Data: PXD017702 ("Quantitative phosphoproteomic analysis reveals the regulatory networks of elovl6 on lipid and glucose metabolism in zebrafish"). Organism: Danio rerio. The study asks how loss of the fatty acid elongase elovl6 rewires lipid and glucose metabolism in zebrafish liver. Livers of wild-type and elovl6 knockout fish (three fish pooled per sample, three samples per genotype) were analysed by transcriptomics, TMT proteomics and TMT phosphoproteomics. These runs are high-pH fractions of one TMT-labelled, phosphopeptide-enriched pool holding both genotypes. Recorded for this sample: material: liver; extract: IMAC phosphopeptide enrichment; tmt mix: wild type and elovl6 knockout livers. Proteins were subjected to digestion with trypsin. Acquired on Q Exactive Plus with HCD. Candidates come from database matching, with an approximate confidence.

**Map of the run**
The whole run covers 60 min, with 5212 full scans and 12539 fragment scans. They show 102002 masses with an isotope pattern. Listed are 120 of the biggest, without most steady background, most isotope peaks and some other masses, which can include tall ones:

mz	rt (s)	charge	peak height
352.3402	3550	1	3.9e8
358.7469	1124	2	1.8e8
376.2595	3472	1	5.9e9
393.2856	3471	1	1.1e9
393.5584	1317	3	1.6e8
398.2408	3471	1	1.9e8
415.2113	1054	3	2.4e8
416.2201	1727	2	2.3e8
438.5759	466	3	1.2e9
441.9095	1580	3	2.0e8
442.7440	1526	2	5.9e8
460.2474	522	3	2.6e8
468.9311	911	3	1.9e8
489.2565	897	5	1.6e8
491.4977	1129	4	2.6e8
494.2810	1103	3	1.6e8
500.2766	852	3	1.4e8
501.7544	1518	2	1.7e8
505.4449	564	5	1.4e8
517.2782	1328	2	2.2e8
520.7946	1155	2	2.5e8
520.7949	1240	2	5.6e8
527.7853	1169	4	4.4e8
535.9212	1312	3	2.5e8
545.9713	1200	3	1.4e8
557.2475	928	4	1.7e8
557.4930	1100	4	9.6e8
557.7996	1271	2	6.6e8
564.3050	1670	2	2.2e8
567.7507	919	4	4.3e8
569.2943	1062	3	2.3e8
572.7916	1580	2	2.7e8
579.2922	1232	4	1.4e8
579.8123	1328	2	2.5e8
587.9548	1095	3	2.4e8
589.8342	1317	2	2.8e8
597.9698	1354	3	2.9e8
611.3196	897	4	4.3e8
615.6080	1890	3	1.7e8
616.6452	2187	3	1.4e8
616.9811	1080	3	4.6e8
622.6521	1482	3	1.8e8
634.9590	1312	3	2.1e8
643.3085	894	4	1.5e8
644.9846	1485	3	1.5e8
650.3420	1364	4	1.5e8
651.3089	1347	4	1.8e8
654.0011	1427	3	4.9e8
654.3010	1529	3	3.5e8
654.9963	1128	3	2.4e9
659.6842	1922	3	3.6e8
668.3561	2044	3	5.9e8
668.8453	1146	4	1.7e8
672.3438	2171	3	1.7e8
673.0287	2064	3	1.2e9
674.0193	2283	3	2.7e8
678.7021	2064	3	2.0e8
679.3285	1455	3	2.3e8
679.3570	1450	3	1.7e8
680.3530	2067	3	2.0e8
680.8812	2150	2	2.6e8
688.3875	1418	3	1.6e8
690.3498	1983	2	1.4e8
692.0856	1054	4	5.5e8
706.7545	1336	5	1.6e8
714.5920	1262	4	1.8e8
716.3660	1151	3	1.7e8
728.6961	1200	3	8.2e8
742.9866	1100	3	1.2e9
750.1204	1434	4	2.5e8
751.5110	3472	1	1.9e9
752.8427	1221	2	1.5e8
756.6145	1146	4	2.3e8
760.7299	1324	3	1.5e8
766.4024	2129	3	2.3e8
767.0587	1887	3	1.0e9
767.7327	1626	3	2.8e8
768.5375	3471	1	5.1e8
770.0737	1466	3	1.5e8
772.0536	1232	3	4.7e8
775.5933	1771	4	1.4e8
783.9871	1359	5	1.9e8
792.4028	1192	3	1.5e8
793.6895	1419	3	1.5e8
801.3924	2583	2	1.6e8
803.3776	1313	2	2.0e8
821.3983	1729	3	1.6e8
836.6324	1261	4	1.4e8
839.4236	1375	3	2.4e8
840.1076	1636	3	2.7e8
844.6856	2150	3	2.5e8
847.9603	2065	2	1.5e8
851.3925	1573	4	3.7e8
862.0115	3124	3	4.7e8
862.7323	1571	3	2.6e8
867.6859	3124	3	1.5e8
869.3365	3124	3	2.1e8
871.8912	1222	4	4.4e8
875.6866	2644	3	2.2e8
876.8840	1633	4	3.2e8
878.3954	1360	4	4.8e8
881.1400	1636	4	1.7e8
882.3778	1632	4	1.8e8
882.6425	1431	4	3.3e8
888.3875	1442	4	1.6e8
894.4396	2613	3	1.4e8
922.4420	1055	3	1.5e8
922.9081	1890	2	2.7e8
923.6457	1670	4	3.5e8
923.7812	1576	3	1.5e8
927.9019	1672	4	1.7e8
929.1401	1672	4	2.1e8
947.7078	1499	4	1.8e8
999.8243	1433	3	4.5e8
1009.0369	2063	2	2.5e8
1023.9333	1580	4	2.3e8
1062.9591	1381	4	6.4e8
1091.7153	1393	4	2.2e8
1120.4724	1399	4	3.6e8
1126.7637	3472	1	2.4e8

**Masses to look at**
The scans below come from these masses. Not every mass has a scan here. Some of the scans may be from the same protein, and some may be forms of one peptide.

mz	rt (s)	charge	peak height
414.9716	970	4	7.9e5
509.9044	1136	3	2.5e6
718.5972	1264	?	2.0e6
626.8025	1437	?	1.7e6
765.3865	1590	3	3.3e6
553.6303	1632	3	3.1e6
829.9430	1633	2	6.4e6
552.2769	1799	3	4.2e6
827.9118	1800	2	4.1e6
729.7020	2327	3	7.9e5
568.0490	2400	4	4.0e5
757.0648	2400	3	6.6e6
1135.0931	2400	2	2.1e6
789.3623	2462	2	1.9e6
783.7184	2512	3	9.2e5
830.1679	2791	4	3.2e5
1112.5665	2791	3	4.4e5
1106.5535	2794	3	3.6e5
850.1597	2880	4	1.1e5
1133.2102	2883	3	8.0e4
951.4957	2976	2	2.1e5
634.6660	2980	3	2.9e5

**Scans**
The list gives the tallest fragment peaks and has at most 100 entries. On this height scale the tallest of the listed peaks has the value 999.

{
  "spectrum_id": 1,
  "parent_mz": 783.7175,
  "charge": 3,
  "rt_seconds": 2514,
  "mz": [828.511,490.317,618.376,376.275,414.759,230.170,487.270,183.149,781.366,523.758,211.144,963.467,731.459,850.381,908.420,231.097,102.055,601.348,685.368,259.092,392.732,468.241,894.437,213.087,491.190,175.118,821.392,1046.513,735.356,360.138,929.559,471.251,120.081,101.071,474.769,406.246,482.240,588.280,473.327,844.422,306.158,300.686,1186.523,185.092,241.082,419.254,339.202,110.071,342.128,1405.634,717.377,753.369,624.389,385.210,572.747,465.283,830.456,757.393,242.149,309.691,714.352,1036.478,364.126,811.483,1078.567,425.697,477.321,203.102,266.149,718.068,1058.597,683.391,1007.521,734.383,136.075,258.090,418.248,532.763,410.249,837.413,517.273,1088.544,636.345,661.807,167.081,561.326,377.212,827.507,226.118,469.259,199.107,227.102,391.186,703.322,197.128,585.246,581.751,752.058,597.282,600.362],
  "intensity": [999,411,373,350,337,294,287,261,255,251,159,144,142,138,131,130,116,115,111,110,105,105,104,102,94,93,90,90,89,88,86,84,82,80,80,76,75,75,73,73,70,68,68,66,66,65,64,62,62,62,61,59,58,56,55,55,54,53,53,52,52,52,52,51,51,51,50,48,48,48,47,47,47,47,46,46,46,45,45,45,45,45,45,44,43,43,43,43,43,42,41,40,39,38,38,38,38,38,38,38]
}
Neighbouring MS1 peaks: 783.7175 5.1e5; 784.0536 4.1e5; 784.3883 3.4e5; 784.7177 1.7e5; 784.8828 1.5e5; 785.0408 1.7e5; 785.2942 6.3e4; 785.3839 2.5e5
Rank 1: (tmt)-STS(ph)PVS(ph)LTEETPLQNK(tmt)
Assignment confidence: very high
Other candidates: n/a
Source protein: Uncharacterized protein isoform X1 (LOC568664, A0AC58IGN8)
Peak assignments: y5 at 828.511, y2 at 490.317, y3 at 618.376, y1 at 376.275, y5++ at 414.759, tag ion at 230.170, b3-H3PO4 at 487.270, internal-PL-CO at 183.149, b5 at 781.366, internal-PL at 211.144, b7-H3PO4 at 963.467, y4 at 731.459, b6-H3PO4 at 850.381, internal-TE at 231.097, imm. E at 102.055, y3-NH3 at 601.348, internal-EE at 259.092, internal-TE-H2O at 213.087, internal-TEE at 360.138, y6 at 929.559, imm. Q at 101.071, y5-NH3++ at 406.246, internal-EE-H2O at 241.082, internal-PLQ at 339.202, internal-TEE-H2O at 342.128, a5 at 753.369, y6++ at 465.283, internal-LQ at 242.149, y3++ at 309.691, internal-S(ph)PV at 364.126, y5-NH3 at 811.483, internal-TE-CO at 203.102, y7 at 1058.597, b5-H3PO4 at 683.391, b2 at 418.248, internal-TP at 199.107, internal-PV at 197.128, b3 at 585.246, y3-H2O at 600.362

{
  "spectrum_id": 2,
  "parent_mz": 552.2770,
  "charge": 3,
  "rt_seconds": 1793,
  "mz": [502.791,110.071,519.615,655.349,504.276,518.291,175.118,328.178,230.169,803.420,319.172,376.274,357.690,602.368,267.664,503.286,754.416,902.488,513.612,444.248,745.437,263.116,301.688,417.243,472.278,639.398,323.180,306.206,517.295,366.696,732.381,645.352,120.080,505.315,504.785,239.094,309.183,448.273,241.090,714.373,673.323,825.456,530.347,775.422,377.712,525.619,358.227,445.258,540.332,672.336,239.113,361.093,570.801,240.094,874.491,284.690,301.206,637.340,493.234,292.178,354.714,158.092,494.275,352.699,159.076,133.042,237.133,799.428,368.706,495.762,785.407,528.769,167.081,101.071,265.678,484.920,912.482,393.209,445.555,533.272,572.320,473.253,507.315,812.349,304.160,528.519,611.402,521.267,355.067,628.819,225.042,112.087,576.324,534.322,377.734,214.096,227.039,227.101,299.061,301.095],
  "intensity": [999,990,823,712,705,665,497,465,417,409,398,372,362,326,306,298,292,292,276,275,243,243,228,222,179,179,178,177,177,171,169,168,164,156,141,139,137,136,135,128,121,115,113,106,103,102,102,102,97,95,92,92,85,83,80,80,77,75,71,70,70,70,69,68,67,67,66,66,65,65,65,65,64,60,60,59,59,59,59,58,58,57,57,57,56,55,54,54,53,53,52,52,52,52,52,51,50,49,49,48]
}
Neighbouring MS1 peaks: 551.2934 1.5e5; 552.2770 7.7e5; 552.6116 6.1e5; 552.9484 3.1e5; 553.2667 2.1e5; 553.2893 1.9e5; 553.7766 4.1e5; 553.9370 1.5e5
Rank 1: (tmt)-AFS(ph)QSAVHTLER
Assignment confidence: very high
Other candidates: n/a
Source protein: Protein capicua homolog isoform X1 (cica, A0A8M1RP12)
Peak assignments: imm. H at 110.071, precursor-H3PO4+++ at 519.615, y5 at 655.349, y4 at 518.291, y1 at 175.118, y5++ at 328.178, tag ion at 230.169, b6-H3PO4 at 803.420, y5-H2O++ at 319.172, y6 at 754.416, b7-H3PO4 at 902.488, y3 at 417.243, b3-H3PO4 at 517.295, b5-H3PO4 at 732.381, b4-H3PO4 at 645.352, imm. F at 120.080, b2 at 448.273, y7 at 825.456, y6++ at 377.712, internal-HT at 239.113, b9-H3PO4++ at 570.801, b1 at 301.206, y5-H2O at 637.340, y1-NH3 at 158.092, internal-SA at 159.076, internal-VH at 237.133, y6-H2O++ at 368.706, imm. Q at 101.071, y8 at 912.482, b5-H2O at 812.349, y2 at 304.160, y11-H3PO4++ at 628.819, imm. R-NH3 at 112.087

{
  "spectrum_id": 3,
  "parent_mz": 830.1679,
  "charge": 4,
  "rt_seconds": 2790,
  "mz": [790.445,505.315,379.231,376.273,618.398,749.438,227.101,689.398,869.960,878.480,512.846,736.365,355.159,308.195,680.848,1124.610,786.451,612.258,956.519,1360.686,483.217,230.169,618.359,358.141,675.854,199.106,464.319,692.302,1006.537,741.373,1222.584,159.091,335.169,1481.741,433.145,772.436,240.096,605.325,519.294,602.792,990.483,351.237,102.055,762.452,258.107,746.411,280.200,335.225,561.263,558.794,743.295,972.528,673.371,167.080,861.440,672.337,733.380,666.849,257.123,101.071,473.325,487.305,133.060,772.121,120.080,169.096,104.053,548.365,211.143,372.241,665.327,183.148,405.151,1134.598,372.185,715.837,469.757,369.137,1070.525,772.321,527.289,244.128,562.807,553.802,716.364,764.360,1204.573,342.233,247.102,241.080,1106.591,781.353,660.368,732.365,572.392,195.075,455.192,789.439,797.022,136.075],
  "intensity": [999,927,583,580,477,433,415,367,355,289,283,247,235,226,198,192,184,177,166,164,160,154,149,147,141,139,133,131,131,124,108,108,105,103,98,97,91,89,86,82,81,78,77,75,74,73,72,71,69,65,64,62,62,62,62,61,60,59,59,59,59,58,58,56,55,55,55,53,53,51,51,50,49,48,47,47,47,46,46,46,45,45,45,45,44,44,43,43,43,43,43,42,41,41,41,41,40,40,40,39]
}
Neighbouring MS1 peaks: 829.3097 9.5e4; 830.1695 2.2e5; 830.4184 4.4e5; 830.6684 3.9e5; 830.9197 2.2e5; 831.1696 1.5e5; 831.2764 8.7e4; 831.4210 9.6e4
Rank 1: (tmt)-TSTVATPS(ph)PAPEMPPLAPEQQEMIEK(tmt)
Assignment confidence: very high
Other candidates: n/a
Source protein: Nuclear receptor subfamily 1, group H, member 3 (nr1h3, A0A0R4IVP0)
Peak assignments: b6 at 790.445, y2 at 505.315, internal-PPLA at 379.231, y1 at 376.273, y3 at 618.398, y4 at 749.438, internal-PE at 227.101, b5 at 689.398, y13++ at 869.960, y5 at 878.480, internal-PEQ at 355.159, internal-PPL at 308.195, y9++ at 680.848, b10-H3PO4 at 1124.610, internal-PEQQE at 612.258, b8-H3PO4 at 956.519, y9 at 1360.686, internal-PEQQ at 483.217, tag ion at 230.169, b4 at 618.359, internal-PEM at 358.141, internal-TP at 199.106, y6 at 1006.537, b10 at 1222.584, b13-H3PO4 at 1481.741, internal-PS(ph)PA at 433.145, b6-H2O at 772.436, internal-EQ-H2O at 240.096, internal-PPLAPE at 605.325, b3 at 519.294, imm. E at 102.055, a6 at 762.452, internal-EQ at 258.107, y7-H2O++ at 558.794, internal-PEQQEM at 743.295, y13-NH3++ at 861.440, y9-NH3++ at 672.337, internal-QQ at 257.123, imm. Q at 101.071, y2-H2O at 487.305, internal-PA at 169.096, imm. M at 104.053, internal-PL at 211.143, internal-PEMPPL at 665.327, internal-PL-CO at 183.148, y7 at 1134.598, y10++ at 716.364, b10-H2O at 1204.573, internal-PEMP at 455.192

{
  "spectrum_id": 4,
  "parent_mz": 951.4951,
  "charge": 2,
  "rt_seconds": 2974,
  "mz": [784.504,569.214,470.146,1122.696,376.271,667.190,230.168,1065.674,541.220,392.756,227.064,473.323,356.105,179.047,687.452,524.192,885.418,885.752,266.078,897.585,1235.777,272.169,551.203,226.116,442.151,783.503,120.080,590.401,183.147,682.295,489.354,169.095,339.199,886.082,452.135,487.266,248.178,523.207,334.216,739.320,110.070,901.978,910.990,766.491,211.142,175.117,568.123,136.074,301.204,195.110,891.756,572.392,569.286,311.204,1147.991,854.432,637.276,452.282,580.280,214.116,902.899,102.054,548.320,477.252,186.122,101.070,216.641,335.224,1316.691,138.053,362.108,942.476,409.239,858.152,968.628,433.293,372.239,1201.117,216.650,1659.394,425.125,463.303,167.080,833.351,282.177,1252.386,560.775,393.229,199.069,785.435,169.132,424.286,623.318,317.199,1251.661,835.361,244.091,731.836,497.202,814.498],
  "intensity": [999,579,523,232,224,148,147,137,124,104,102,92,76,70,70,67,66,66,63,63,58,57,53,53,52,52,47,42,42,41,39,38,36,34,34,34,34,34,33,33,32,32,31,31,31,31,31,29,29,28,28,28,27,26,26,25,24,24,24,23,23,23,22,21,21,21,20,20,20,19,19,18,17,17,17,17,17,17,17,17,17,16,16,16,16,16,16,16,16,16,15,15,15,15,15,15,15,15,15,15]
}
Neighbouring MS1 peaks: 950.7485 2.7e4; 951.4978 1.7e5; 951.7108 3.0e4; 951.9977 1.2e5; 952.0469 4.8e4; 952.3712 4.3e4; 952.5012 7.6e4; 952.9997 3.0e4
Rank 1: (ac)-S(ph)DENVIGPALPPTLK(tmt)
Assignment confidence: very high
Other candidates: n/a
Source protein: GPALPP motifs-containing protein 1 (gpalpp1, Q6DBU2)
Peak assignments: y5 at 784.504, b5-H3PO4 at 569.214, b4-H3PO4 at 470.146, y9 at 1122.696, y1 at 376.271, b5 at 667.190, tag ion at 230.168, y8 at 1065.674, b2-H3PO4 at 227.064, b3-H3PO4 at 356.105, y4 at 687.452, y6 at 897.585, y10 at 1235.777, internal-GPA at 226.116, y3 at 590.401, internal-LP-CO at 183.147, b6-H3PO4 at 682.295, y2 at 489.354, internal-PA at 169.095, internal-IGPA at 339.199, b7-H3PO4 at 739.320, y5-H2O at 766.491, internal-LP at 211.142, b4 at 568.123, internal-PP at 195.110, y3-H2O at 572.392, internal-NV at 214.116, imm. E at 102.054, internal-NV-CO at 186.122, precursor-H2O++ at 942.476, internal-LPPT at 409.239, y7 at 968.628, internal-PAL at 282.177, internal-EN at 244.091

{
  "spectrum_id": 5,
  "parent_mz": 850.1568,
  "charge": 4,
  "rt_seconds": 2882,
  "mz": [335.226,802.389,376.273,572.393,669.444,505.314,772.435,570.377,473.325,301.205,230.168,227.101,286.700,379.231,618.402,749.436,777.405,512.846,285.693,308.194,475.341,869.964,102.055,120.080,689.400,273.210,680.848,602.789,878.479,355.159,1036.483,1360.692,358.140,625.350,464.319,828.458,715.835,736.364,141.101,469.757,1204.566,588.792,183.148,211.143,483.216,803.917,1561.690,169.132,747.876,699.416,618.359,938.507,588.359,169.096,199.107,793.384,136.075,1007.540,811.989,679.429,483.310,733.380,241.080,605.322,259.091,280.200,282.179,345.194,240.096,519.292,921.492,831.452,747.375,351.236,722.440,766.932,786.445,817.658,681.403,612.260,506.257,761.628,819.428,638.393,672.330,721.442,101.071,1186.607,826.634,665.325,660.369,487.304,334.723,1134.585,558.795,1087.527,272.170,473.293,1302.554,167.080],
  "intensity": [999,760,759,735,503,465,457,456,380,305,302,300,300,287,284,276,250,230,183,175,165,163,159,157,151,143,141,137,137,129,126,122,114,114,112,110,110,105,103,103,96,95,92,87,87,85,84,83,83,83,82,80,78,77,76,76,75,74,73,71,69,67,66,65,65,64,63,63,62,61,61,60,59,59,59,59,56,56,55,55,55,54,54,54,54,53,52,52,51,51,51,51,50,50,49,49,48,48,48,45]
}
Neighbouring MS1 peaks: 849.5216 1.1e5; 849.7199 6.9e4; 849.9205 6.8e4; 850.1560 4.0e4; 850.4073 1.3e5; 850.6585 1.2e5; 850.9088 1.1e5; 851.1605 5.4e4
Compared with scan 3, this peptide measures about 79.96 Da heavier. The peaks in common include that scan's y2, y3, y4, y5, y7, y9, y9++ and y13++. Moved by the same mass: scan 3's b10 to 1302.554.
Rank 1: (tmt)-TSTVAT(ph)PS(ph)PAPEMPPLAPEQQEMIEK(tmt)
Assignment confidence: very high
Other candidates: n/a
Source protein: Nuclear receptor subfamily 1, group H, member 3 (nr1h3, A0A0R4IVP0)
Peak assignments: y1 at 376.273, y2 at 505.314, b6-H3PO4 at 772.435, tag ion at 230.168, internal-PPLA at 379.231, y3 at 618.402, y4 at 749.436, internal-PPL at 308.194, y13++ at 869.964, imm. E at 102.055, b5 at 689.400, y9++ at 680.848, y5 at 878.479, internal-PEQ at 355.159, b8-H3PO4 at 1036.483, y9 at 1360.692, internal-PEM at 358.140, b10-H3PO4 at 1204.566, internal-PEQQ at 483.216, b13-H3PO4 at 1561.690, b4 at 618.359, internal-PPLAPE at 605.322, internal-PLA at 282.179, b3 at 519.292, internal-PEQQE at 612.260, y9-NH3++ at 672.330, imm. Q at 101.071, internal-PEMPPL at 665.325, y2-H2O at 487.304, y7 at 1134.585, y7-H2O++ at 558.795, b10 at 1302.554

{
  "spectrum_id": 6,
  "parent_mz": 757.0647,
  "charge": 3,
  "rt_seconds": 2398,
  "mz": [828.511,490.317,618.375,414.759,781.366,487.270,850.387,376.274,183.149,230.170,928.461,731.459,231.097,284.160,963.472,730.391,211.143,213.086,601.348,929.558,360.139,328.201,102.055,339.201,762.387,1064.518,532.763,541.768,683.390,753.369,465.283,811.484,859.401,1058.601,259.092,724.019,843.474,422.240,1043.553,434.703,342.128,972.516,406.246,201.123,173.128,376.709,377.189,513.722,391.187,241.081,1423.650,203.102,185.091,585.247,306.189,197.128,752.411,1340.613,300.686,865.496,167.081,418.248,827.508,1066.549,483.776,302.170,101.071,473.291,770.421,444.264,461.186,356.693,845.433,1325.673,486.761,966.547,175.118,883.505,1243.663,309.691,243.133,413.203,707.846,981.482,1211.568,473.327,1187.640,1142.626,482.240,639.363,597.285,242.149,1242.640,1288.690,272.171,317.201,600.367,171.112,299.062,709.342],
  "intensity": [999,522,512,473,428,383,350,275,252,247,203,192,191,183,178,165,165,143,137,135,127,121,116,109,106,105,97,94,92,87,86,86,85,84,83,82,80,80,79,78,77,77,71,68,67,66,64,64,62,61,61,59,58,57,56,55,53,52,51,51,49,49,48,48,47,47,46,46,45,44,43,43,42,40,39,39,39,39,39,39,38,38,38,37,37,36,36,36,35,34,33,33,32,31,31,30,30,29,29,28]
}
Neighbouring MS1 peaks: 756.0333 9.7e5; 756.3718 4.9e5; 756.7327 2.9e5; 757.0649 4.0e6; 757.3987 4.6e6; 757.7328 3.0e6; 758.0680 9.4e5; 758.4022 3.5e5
Compared with scan 1, this peptide measures about 79.96 Da lighter. Recurring here: that scan's y3, y3++, y4, y5, y5++, y6, y6++ and y7.
Rank 1: (tmt)-STS(ph)PVSLTEETPLQNK(tmt)
Assignment confidence: very high
Other candidates: n/a
Source protein: Uncharacterized protein isoform X1 (LOC568664, A0AC58IGN8)
Peak assignments: y5 at 828.511, y2 at 490.317, y3 at 618.375, y5++ at 414.759, b5 at 781.366, b3-H3PO4 at 487.270, b6-H2O at 850.387, y1 at 376.274, internal-PL-CO at 183.149, tag ion at 230.170, y4 at 731.459, internal-TE at 231.097, internal-PVS at 284.160, b7-H2O at 963.472, internal-PL at 211.143, internal-TE-H2O at 213.086, y3-NH3 at 601.348, y6 at 929.558, internal-TEE at 360.139, imm. E at 102.055, internal-PLQ at 339.201, b8-H2O at 1064.518, b5-H3PO4 at 683.390, a5 at 753.369, y6++ at 465.283, y5-NH3 at 811.484, y7 at 1058.601, internal-EE at 259.092, internal-TEE-H2O at 342.128, y5-NH3++ at 406.246, internal-SL at 201.123, internal-SL-CO at 173.128, internal-EE-H2O at 241.081, b11-H2O at 1423.650, internal-TE-CO at 203.102, b3 at 585.247, internal-PV at 197.128, b10 at 1340.613, b2 at 418.248, internal-SLT at 302.170, imm. Q at 101.071, y2-NH3 at 473.291, b6-H3PO4 at 770.421, internal-TEET at 461.186, b7-H3PO4 at 883.505, y3++ at 309.691, b7 at 981.482, b9 at 1211.568, y8 at 1187.640, internal-LQ at 242.149, b10-H3PO4 at 1242.640, y9 at 1288.690, b1 at 317.201, y3-H2O at 600.367

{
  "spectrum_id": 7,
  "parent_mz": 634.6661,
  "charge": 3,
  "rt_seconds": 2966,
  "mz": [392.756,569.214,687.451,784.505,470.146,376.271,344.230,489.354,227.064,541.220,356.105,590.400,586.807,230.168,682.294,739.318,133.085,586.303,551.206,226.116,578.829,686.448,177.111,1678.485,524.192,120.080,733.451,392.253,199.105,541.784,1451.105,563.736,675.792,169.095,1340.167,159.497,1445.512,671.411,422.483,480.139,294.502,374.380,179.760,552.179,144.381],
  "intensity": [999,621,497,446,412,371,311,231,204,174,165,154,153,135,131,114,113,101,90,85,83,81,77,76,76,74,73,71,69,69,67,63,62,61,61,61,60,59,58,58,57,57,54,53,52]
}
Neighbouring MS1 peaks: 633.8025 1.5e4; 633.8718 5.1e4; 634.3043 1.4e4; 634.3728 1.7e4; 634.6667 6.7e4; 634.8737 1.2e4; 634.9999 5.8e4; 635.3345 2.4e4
The same neutral mass as scan 4, at another charge and at about the same time. Shared peaks include that scan's y1, y2, y3, y4 and y5.
Rank 1: (ac)-S(ph)DENVIGPALPPTLK(tmt)
Assignment confidence: very high
Other candidates: n/a
Source protein: GPALPP motifs-containing protein 1 (gpalpp1, Q6DBU2)
Peak assignments: y5++ at 392.756, b5-H3PO4 at 569.214, y4 at 687.451, y5 at 784.505, b4-H3PO4 at 470.146, y1 at 376.271, y4++ at 344.230, y2 at 489.354, b2-H3PO4 at 227.064, b3-H3PO4 at 356.105, y3 at 590.400, tag ion at 230.168, b6-H3PO4 at 682.294, b7-H3PO4 at 739.318, internal-GPA at 226.116, internal-PT at 199.105, internal-PA at 169.095

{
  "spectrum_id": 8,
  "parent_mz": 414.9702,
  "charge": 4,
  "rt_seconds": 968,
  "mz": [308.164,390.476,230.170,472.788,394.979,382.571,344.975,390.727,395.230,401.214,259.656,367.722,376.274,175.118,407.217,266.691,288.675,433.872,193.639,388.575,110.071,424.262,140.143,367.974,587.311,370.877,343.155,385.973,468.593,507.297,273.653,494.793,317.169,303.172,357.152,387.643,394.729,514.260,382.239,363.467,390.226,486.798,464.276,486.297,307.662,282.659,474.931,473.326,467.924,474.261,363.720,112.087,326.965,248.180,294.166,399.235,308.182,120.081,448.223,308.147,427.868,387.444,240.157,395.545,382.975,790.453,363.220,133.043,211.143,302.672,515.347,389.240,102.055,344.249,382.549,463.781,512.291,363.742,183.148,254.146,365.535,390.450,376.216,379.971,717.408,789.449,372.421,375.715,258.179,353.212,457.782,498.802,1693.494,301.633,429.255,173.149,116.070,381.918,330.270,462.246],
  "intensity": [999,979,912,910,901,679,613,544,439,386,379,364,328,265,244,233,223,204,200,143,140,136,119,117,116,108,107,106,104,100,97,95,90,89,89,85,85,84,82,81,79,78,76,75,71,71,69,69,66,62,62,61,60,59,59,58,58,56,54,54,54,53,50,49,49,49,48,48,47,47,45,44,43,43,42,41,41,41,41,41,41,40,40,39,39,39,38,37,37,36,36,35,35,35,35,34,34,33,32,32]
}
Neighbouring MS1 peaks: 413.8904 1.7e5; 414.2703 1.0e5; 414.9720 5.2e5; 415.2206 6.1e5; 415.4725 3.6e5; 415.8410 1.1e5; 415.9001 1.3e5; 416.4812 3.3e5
Rank 1: (tmt)-RC(cam)S(ph)PLSDRK(tmt)
Assignment confidence: very high
Other candidates: n/a
Source protein: Copper-transporting ATPase 2 (atp7b, A0A8N7T720)
Peak assignments: b3-H3PO4++ at 308.164, precursor-H3PO4++++ at 390.476, tag ion at 230.170, y6++ at 472.788, precursor-H3PO4++++ isotope at 390.727, y4++ at 367.722, y1 at 376.274, y2++ at 266.691, b1++ at 193.639, y5++ at 424.262, y8-H3PO4++ at 587.311, y7-H3PO4++ at 507.297, b2++ at 273.653, b3++ at 357.152, b7-H3PO4++ at 514.260, y6-NH3++ at 464.276, imm. R-NH3 at 112.087, b8+++ at 427.868, imm. C(cam) at 133.043, y2-NH3 at 515.347, y6-H2O++ at 463.781, y4-NH3 at 717.408, y2-NH3++ at 258.179

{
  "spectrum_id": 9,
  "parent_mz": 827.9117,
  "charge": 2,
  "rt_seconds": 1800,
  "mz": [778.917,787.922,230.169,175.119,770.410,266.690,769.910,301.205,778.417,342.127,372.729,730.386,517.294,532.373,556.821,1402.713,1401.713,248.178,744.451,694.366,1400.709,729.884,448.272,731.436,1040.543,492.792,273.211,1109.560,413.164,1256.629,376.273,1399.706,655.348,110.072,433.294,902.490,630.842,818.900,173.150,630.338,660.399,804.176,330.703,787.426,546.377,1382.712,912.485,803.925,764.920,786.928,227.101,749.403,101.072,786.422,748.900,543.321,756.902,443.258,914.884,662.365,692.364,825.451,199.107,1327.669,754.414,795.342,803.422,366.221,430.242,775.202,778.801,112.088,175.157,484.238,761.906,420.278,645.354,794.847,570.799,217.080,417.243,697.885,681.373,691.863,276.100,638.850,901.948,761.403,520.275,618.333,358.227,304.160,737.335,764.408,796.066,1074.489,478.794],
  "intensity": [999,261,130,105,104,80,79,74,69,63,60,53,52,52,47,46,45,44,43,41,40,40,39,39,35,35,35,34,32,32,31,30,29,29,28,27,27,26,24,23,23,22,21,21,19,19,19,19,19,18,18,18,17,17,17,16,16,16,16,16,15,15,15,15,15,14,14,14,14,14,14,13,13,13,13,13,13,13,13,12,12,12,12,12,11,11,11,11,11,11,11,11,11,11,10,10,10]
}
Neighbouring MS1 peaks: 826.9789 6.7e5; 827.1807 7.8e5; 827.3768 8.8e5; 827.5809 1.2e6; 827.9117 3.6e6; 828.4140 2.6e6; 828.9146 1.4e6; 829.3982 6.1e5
Same neutral mass as scan 2, at another charge and at about the same time. Shared peaks include scan 2's b2, y1, y2, y3, y5, y6, y7 and y8.
Rank 1: (tmt)-AFS(ph)QSAVHTLER
Assignment confidence: very high
Other candidates: n/a
Source protein: Protein capicua homolog isoform X1 (cica, A0A8M1RP12)
Peak assignments: precursor-H3PO4++ at 778.917, tag ion at 230.169, y1 at 175.119, b1 at 301.205, b3-H3PO4 at 517.294, b2 at 448.272, y9 at 1040.543, a1 at 273.211, y10-H3PO4 at 1109.560, y11-H3PO4 at 1256.629, y5 at 655.348, imm. H at 110.072, b7-H3PO4 at 902.490, precursor-H2O++ at 818.900, b11-H3PO4 at 1382.712, y8 at 912.485, imm. Q at 101.072, b11-H3PO4++ isotope at 692.364, y7 at 825.451, y6 at 754.414, b6-H3PO4 at 803.422, imm. R-NH3 at 112.088, a2 at 420.278, b4-H3PO4 at 645.354, b9-H3PO4++ at 570.799, y3 at 417.243, b11-H3PO4++ at 691.863, b8-H3PO4++ at 520.275, y2 at 304.160

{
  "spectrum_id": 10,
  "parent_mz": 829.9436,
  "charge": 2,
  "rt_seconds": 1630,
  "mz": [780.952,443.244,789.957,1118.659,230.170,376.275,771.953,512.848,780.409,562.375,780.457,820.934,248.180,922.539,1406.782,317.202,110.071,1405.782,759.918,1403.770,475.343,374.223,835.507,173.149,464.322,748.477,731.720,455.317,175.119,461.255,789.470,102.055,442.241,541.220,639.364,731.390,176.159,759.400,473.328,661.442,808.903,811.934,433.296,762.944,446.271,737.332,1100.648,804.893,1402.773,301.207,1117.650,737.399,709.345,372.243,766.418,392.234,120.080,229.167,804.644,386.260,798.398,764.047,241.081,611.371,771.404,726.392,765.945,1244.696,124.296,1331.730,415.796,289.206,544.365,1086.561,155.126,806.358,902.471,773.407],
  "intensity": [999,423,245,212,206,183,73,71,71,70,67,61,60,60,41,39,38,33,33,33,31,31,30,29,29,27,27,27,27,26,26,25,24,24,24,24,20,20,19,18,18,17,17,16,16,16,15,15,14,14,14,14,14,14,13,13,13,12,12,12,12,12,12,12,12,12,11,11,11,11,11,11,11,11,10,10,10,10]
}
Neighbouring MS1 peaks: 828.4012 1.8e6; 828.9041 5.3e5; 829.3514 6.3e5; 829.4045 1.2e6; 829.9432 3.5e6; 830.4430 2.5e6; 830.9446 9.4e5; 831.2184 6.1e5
Rank 1: (tmt)-SGS(ph)PVSSSVSVK(tmt)
Assignment confidence: very high
Other candidates: n/a
Source protein: Uncharacterized protein isoform X1 (LOC568664, A0AC58IGN8)
Peak assignments: precursor-H3PO4++ at 780.952, b3-H3PO4 at 443.244, y9 at 1118.659, tag ion at 230.170, y1 at 376.275, y3 at 562.375, precursor-H2O++ at 820.934, y7 at 922.539, b1 at 317.202, y2 at 475.343, b2 at 374.223, y6 at 835.507, y5 at 748.477, b3 at 541.220, b5-H3PO4 at 639.364, y4 at 661.442, y9-H2O at 1100.648, b6-H3PO4 at 726.392, y11-H3PO4 at 1244.696, a1 at 289.206, y3-H2O at 544.365, b10-H3PO4 at 1086.561, b6-H2O at 806.358

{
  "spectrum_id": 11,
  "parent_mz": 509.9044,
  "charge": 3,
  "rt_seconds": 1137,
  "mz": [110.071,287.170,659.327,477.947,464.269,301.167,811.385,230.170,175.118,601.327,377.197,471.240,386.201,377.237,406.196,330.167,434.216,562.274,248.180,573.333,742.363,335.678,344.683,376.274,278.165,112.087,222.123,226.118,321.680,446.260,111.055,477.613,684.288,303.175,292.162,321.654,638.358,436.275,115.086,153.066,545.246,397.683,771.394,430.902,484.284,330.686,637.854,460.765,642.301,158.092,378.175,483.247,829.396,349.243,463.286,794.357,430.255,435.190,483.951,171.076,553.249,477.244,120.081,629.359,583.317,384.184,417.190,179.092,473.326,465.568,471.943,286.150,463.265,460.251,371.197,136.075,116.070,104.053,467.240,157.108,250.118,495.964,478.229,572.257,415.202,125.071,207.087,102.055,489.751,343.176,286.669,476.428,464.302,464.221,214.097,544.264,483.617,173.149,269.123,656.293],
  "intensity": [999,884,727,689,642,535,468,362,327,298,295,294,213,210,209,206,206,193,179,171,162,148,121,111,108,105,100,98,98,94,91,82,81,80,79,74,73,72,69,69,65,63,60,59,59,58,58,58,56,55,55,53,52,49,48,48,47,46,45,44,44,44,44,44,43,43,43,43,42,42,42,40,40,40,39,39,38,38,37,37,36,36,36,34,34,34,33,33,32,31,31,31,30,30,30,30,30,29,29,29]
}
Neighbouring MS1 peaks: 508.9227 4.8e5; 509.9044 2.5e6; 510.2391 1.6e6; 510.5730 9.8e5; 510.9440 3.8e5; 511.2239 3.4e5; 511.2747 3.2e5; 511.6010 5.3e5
Rank 1: (tmt)-FSHST(ph)PQMQR
Assignment confidence: high
Other candidates: n/a
Source protein: Synaptotagmin-like protein 4 (sytl4, A2RRV8)
Peak assignments: imm. H at 110.071, y5 at 659.327, b2 at 464.269, b3++ at 301.167, tag ion at 230.170, y1 at 175.118, b3 at 601.327, b5-H3PO4++ at 386.201, b1 at 377.237, y5++ at 330.167, y3 at 434.216, y4 at 562.274, a3 at 573.333, y6-H3PO4 at 742.363, b4-H2O++ at 335.678, b4++ at 344.683, imm. R-NH3 at 112.087, internal-PQ at 226.118, b2-H2O at 446.260, y2 at 303.175, b3-H2O++ at 292.162, y5-NH3++ at 321.654, a2 at 436.275, y4-NH3 at 545.246, b5-H3PO4 at 771.394, y5-NH3 at 642.301, y1-NH3 at 158.092, y7-H3PO4 at 829.396, a1 at 349.243, b5++ at 435.190, precursor-H3PO4+++ at 477.244, imm. F at 120.081, b3-H2O at 583.317, y3-NH3 at 417.190, y2-NH3 at 286.150, imm. M at 104.053, y1-H2O at 157.108, y7-H3PO4++ at 415.202, y4-H2O at 544.264

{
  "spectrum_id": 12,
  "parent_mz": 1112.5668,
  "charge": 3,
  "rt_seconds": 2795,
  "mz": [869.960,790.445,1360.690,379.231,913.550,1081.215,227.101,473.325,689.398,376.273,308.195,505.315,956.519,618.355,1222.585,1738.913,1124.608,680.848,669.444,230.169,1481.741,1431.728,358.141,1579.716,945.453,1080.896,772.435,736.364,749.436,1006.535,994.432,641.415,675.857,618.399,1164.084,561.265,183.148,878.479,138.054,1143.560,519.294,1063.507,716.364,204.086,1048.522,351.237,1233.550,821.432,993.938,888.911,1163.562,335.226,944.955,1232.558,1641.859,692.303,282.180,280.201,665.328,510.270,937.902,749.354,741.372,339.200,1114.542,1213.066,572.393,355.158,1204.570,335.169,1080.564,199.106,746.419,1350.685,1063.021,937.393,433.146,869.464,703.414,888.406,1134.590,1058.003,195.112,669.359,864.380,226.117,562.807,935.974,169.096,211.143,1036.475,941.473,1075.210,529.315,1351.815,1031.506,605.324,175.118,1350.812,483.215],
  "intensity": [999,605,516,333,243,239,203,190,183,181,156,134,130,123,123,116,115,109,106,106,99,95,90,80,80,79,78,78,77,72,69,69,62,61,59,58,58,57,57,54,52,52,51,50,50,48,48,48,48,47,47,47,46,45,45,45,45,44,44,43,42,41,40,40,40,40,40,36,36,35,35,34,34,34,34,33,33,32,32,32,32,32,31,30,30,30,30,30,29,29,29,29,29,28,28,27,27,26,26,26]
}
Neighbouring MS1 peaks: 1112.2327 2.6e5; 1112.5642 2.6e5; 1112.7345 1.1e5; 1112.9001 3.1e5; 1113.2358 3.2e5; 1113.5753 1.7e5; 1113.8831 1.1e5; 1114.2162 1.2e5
Rank 1: (tmt)-TSTVATPS(ph)PAPEM(ox)PPLAPEQQEMIEK(tmt) via the M+2 peak
Assignment confidence: very high
Other candidates: n/a
Source protein: Nuclear receptor subfamily 1, group H, member 3 (nr1h3, A0A0R4IVP0)
Peak assignments: y13++ at 869.960, b6 at 790.445, y9 at 1360.690, internal-PPLA at 379.231, internal-PE at 227.101, b5 at 689.398, y1 at 376.273, internal-PPL at 308.195, y2 at 505.315, b8-H3PO4 at 956.519, b4 at 618.355, b10 at 1222.585, y13 at 1738.913, b10-H3PO4 at 1124.608, y9++ at 680.848, tag ion at 230.169, y10 at 1431.728, b6-H2O at 772.435, y4 at 749.436, y6 at 1006.535, y3 at 618.399, internal-PL-CO at 183.148, y5 at 878.479, b3 at 519.294, y10++ at 716.364, y12++ at 821.432, y12 at 1641.859, internal-PLA at 282.180, internal-PEQ at 355.158, b10-H2O at 1204.570, internal-TP at 199.106, internal-PS(ph)PA at 433.146, y7 at 1134.590, internal-PP at 195.112, internal-PA at 169.096, internal-PL at 211.143, b8-H2O at 1036.475, internal-PPLAPE at 605.324, internal-PEQQ at 483.215

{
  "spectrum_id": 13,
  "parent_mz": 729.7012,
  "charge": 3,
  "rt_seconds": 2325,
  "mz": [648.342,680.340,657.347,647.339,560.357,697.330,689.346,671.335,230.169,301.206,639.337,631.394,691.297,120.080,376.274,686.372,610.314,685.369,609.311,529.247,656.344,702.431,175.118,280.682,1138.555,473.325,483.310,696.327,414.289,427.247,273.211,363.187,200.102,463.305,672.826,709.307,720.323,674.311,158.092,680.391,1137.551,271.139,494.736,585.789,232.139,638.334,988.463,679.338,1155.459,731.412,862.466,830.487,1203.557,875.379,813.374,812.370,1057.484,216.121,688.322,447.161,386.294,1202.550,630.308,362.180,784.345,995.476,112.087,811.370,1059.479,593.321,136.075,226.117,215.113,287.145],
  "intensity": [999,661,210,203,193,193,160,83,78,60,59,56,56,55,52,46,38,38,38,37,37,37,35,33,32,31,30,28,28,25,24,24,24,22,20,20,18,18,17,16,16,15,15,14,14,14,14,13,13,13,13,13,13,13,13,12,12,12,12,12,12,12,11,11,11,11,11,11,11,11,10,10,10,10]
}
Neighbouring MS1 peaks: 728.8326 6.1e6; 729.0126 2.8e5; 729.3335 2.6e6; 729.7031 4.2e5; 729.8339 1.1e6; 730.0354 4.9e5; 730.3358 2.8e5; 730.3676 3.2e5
Rank 1: (tmt)-GAS(ph)PSPS(ph)LSLAQAAPSK(tmt)
Assignment confidence: low
Other candidates: (tmt)-GAS(ph)PS(ph)PSLSLAQAAPSK(tmt) (very low); (tmt)-GASPS(ph)PS(ph)LSLAQAAPSK(tmt) (very low)
Source protein: Ras association (RalGDS/AF-6) domain family (N-terminal) member 7b isoform X1 (rassf7b, F1QJA9)
Peak assignments for the leading candidate: y3 at 560.357, tag ion at 230.169, y4 at 631.394, b5-H2O at 691.297, y1 at 376.274, y5 at 702.431, y3++ at 280.682, b3-H3PO4 at 427.247, y2 at 463.305, b5 at 709.307, b8-H3PO4 at 988.463, b9-H2O at 1155.459, y6 at 830.487, b7-H3PO4 at 875.379

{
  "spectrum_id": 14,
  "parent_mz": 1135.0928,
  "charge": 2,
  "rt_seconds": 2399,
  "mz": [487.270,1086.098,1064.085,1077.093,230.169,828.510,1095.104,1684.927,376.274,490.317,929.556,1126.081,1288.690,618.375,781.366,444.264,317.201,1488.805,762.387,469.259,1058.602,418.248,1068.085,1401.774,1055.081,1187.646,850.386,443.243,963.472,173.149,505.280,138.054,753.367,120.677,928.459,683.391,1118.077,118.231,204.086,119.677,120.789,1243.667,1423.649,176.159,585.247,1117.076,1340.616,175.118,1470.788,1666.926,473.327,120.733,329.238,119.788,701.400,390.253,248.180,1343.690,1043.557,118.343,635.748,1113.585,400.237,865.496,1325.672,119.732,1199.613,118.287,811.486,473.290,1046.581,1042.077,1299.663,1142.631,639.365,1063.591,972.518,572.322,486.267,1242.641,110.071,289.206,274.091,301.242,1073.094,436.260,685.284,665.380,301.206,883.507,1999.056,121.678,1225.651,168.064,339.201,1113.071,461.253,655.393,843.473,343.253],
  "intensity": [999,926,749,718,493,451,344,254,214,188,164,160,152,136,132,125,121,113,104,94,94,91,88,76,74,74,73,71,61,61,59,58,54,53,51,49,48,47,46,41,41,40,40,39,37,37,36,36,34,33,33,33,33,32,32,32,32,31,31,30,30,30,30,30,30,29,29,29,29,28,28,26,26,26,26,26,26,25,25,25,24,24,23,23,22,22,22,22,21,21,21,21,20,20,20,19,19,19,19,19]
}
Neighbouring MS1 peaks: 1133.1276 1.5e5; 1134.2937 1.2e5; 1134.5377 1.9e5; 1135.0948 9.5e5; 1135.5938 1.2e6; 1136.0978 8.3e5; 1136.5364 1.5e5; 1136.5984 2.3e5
Same neutral mass as scan 6, at another charge and at about the same time. Recurring here: that scan's y1, y2, y3, y5, y6, y7, y8 and y9.
Rank 1: (tmt)-STS(ph)PVSLTEETPLQNK(tmt)
Assignment confidence: very high
Other candidates: n/a
Source protein: Uncharacterized protein isoform X1 (LOC568664, A0AC58IGN8)
Peak assignments: b3-H3PO4 at 487.270, precursor-H3PO4++ at 1086.098, tag ion at 230.169, y5 at 828.510, y13 at 1684.927, y1 at 376.274, y2 at 490.317, y6 at 929.556, precursor-H2O++ at 1126.081, y9 at 1288.690, y3 at 618.375, b5 at 781.366, b1 at 317.201, y11 at 1488.805, y7 at 1058.602, b2 at 418.248, y10 at 1401.774, y8 at 1187.646, b6-H2O at 850.386, b7-H2O at 963.472, a5 at 753.367, b5-H3PO4 at 683.391, b11-H2O at 1423.649, b3 at 585.247, b10 at 1340.616, y11-H2O at 1470.788, y13-H2O at 1666.926, a2 at 390.253, b11-H3PO4 at 1343.690, b9-H3PO4 at 1113.585, b2-H2O at 400.237, y5-NH3 at 811.486, y2-NH3 at 473.290, b10-H3PO4 at 1242.641, a1 at 289.206, b7-H3PO4 at 883.507, internal-PLQ at 339.201

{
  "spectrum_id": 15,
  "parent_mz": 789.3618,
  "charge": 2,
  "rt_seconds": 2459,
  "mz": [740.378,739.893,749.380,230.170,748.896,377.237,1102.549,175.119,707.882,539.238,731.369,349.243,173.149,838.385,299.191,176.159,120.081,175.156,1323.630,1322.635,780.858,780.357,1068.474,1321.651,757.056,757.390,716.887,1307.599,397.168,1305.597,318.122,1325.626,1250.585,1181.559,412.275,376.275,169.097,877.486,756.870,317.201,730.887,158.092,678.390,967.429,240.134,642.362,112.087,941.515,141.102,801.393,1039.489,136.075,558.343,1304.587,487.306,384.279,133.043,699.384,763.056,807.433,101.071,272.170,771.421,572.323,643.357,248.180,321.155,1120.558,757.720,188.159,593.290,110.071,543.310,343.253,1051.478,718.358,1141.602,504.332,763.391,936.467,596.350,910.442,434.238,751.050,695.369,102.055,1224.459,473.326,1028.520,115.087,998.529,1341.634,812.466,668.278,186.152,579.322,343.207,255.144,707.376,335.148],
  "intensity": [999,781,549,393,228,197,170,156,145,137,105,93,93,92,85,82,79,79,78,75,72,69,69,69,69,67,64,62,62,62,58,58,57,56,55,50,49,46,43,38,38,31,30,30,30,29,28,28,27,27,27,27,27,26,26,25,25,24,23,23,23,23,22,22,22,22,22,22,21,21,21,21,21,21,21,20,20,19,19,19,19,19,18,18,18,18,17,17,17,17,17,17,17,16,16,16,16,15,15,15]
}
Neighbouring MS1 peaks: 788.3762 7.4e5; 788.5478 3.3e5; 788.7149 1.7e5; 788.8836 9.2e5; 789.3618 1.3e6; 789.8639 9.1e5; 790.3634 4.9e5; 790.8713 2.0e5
Rank 1: (tmt)-S(ph)ITEGLEGFC(cam)R
Assignment confidence: very high
Other candidates: n/a
Source protein: Sphingosine kinase 2 (sphk2, A0AC58HJW8)
Peak assignments: precursor-H3PO4++ at 740.378, tag ion at 230.170, y1 at 175.119, y4 at 539.238, y7 at 838.385, imm. F at 120.081, precursor-H2O++ isotope at 780.858, precursor-H2O++ at 780.357, y9 at 1068.474, b1 at 397.168, y2-NH3 at 318.122, y10 at 1181.559, b2-H3PO4 at 412.275, y1-NH3 at 158.092, y8 at 967.429, b4-H3PO4 at 642.362, imm. R-NH3 at 112.087, b7-H3PO4 at 941.515, b7 at 1039.489, imm. C(cam) at 133.043, b5-H3PO4 at 699.384, b3-H2O at 593.290, b6 at 910.442, imm. E at 102.055, b8-H3PO4 at 998.529, b6-H3PO4 at 812.466, y5 at 668.278, y2 at 335.148

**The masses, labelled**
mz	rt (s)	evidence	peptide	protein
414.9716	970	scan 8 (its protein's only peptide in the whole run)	(tmt)-RC(cam)S(ph)PLSDRK(tmt)	atp7b (rests on one peptide)
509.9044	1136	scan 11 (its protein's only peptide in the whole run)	(tmt)-FSHST(ph)PQMQR	sytl4 (rests on one peptide)
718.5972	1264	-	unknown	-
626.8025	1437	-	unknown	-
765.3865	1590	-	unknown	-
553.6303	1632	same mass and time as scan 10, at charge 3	(tmt)-SGS(ph)PVSSSVSVK(tmt)	Uncharacterized protein isoform X1 (A0AC58IGN8)
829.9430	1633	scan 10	(tmt)-SGS(ph)PVSSSVSVK(tmt)	Uncharacterized protein isoform X1 (A0AC58IGN8)
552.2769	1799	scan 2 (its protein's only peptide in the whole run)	(tmt)-AFS(ph)QSAVHTLER	cica (rests on one peptide)
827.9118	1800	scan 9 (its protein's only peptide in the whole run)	(tmt)-AFS(ph)QSAVHTLER	cica (rests on one peptide)
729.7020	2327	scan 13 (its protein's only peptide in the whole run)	(tmt)-GAS(ph)PSPS(ph)LSLAQAAPSK(tmt) (site uncertain)	rassf7b (rests on one peptide)
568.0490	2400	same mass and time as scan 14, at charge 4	(tmt)-STS(ph)PVSLTEETPLQNK(tmt)	Uncharacterized protein isoform X1 (A0AC58IGN8)
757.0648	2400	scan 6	(tmt)-STS(ph)PVSLTEETPLQNK(tmt)	Uncharacterized protein isoform X1 (A0AC58IGN8)
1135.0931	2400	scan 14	(tmt)-STS(ph)PVSLTEETPLQNK(tmt)	Uncharacterized protein isoform X1 (A0AC58IGN8)
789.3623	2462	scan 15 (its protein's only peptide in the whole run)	(tmt)-S(ph)ITEGLEGFC(cam)R	sphk2 (rests on one peptide)
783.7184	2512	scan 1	(tmt)-STS(ph)PVS(ph)LTEETPLQNK(tmt)	Uncharacterized protein isoform X1 (A0AC58IGN8)
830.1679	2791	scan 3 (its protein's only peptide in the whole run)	(tmt)-TSTVATPS(ph)PAPEMPPLAPEQQEMIEK(tmt)	nr1h3 (rests on one peptide)
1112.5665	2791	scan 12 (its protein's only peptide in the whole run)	(tmt)-TSTVATPS(ph)PAPEM(ox)PPLAPEQQEMIEK(tmt) via the M+2 peak	nr1h3 (rests on one peptide)
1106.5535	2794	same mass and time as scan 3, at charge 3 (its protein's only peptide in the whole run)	(tmt)-TSTVATPS(ph)PAPEMPPLAPEQQEMIEK(tmt)	nr1h3 (rests on one peptide)
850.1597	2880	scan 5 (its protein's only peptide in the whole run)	(tmt)-TSTVAT(ph)PS(ph)PAPEMPPLAPEQQEMIEK(tmt)	nr1h3 (rests on one peptide)
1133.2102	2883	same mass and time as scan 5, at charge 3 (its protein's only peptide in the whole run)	(tmt)-TSTVAT(ph)PS(ph)PAPEMPPLAPEQQEMIEK(tmt)	nr1h3 (rests on one peptide)
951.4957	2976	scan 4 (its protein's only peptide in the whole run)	(ac)-S(ph)DENVIGPALPPTLK(tmt)	gpalpp1 (rests on one peptide)
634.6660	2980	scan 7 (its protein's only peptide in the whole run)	(ac)-S(ph)DENVIGPALPPTLK(tmt)	gpalpp1 (rests on one peptide)

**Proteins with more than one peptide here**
- Scans 1, 6, 10 and 14: 2 peptides of Uncharacterized protein isoform X1 (LOC568664, A0AC58IGN8). These scans cover residues 170-181 and 310-325 of its 4709 residues.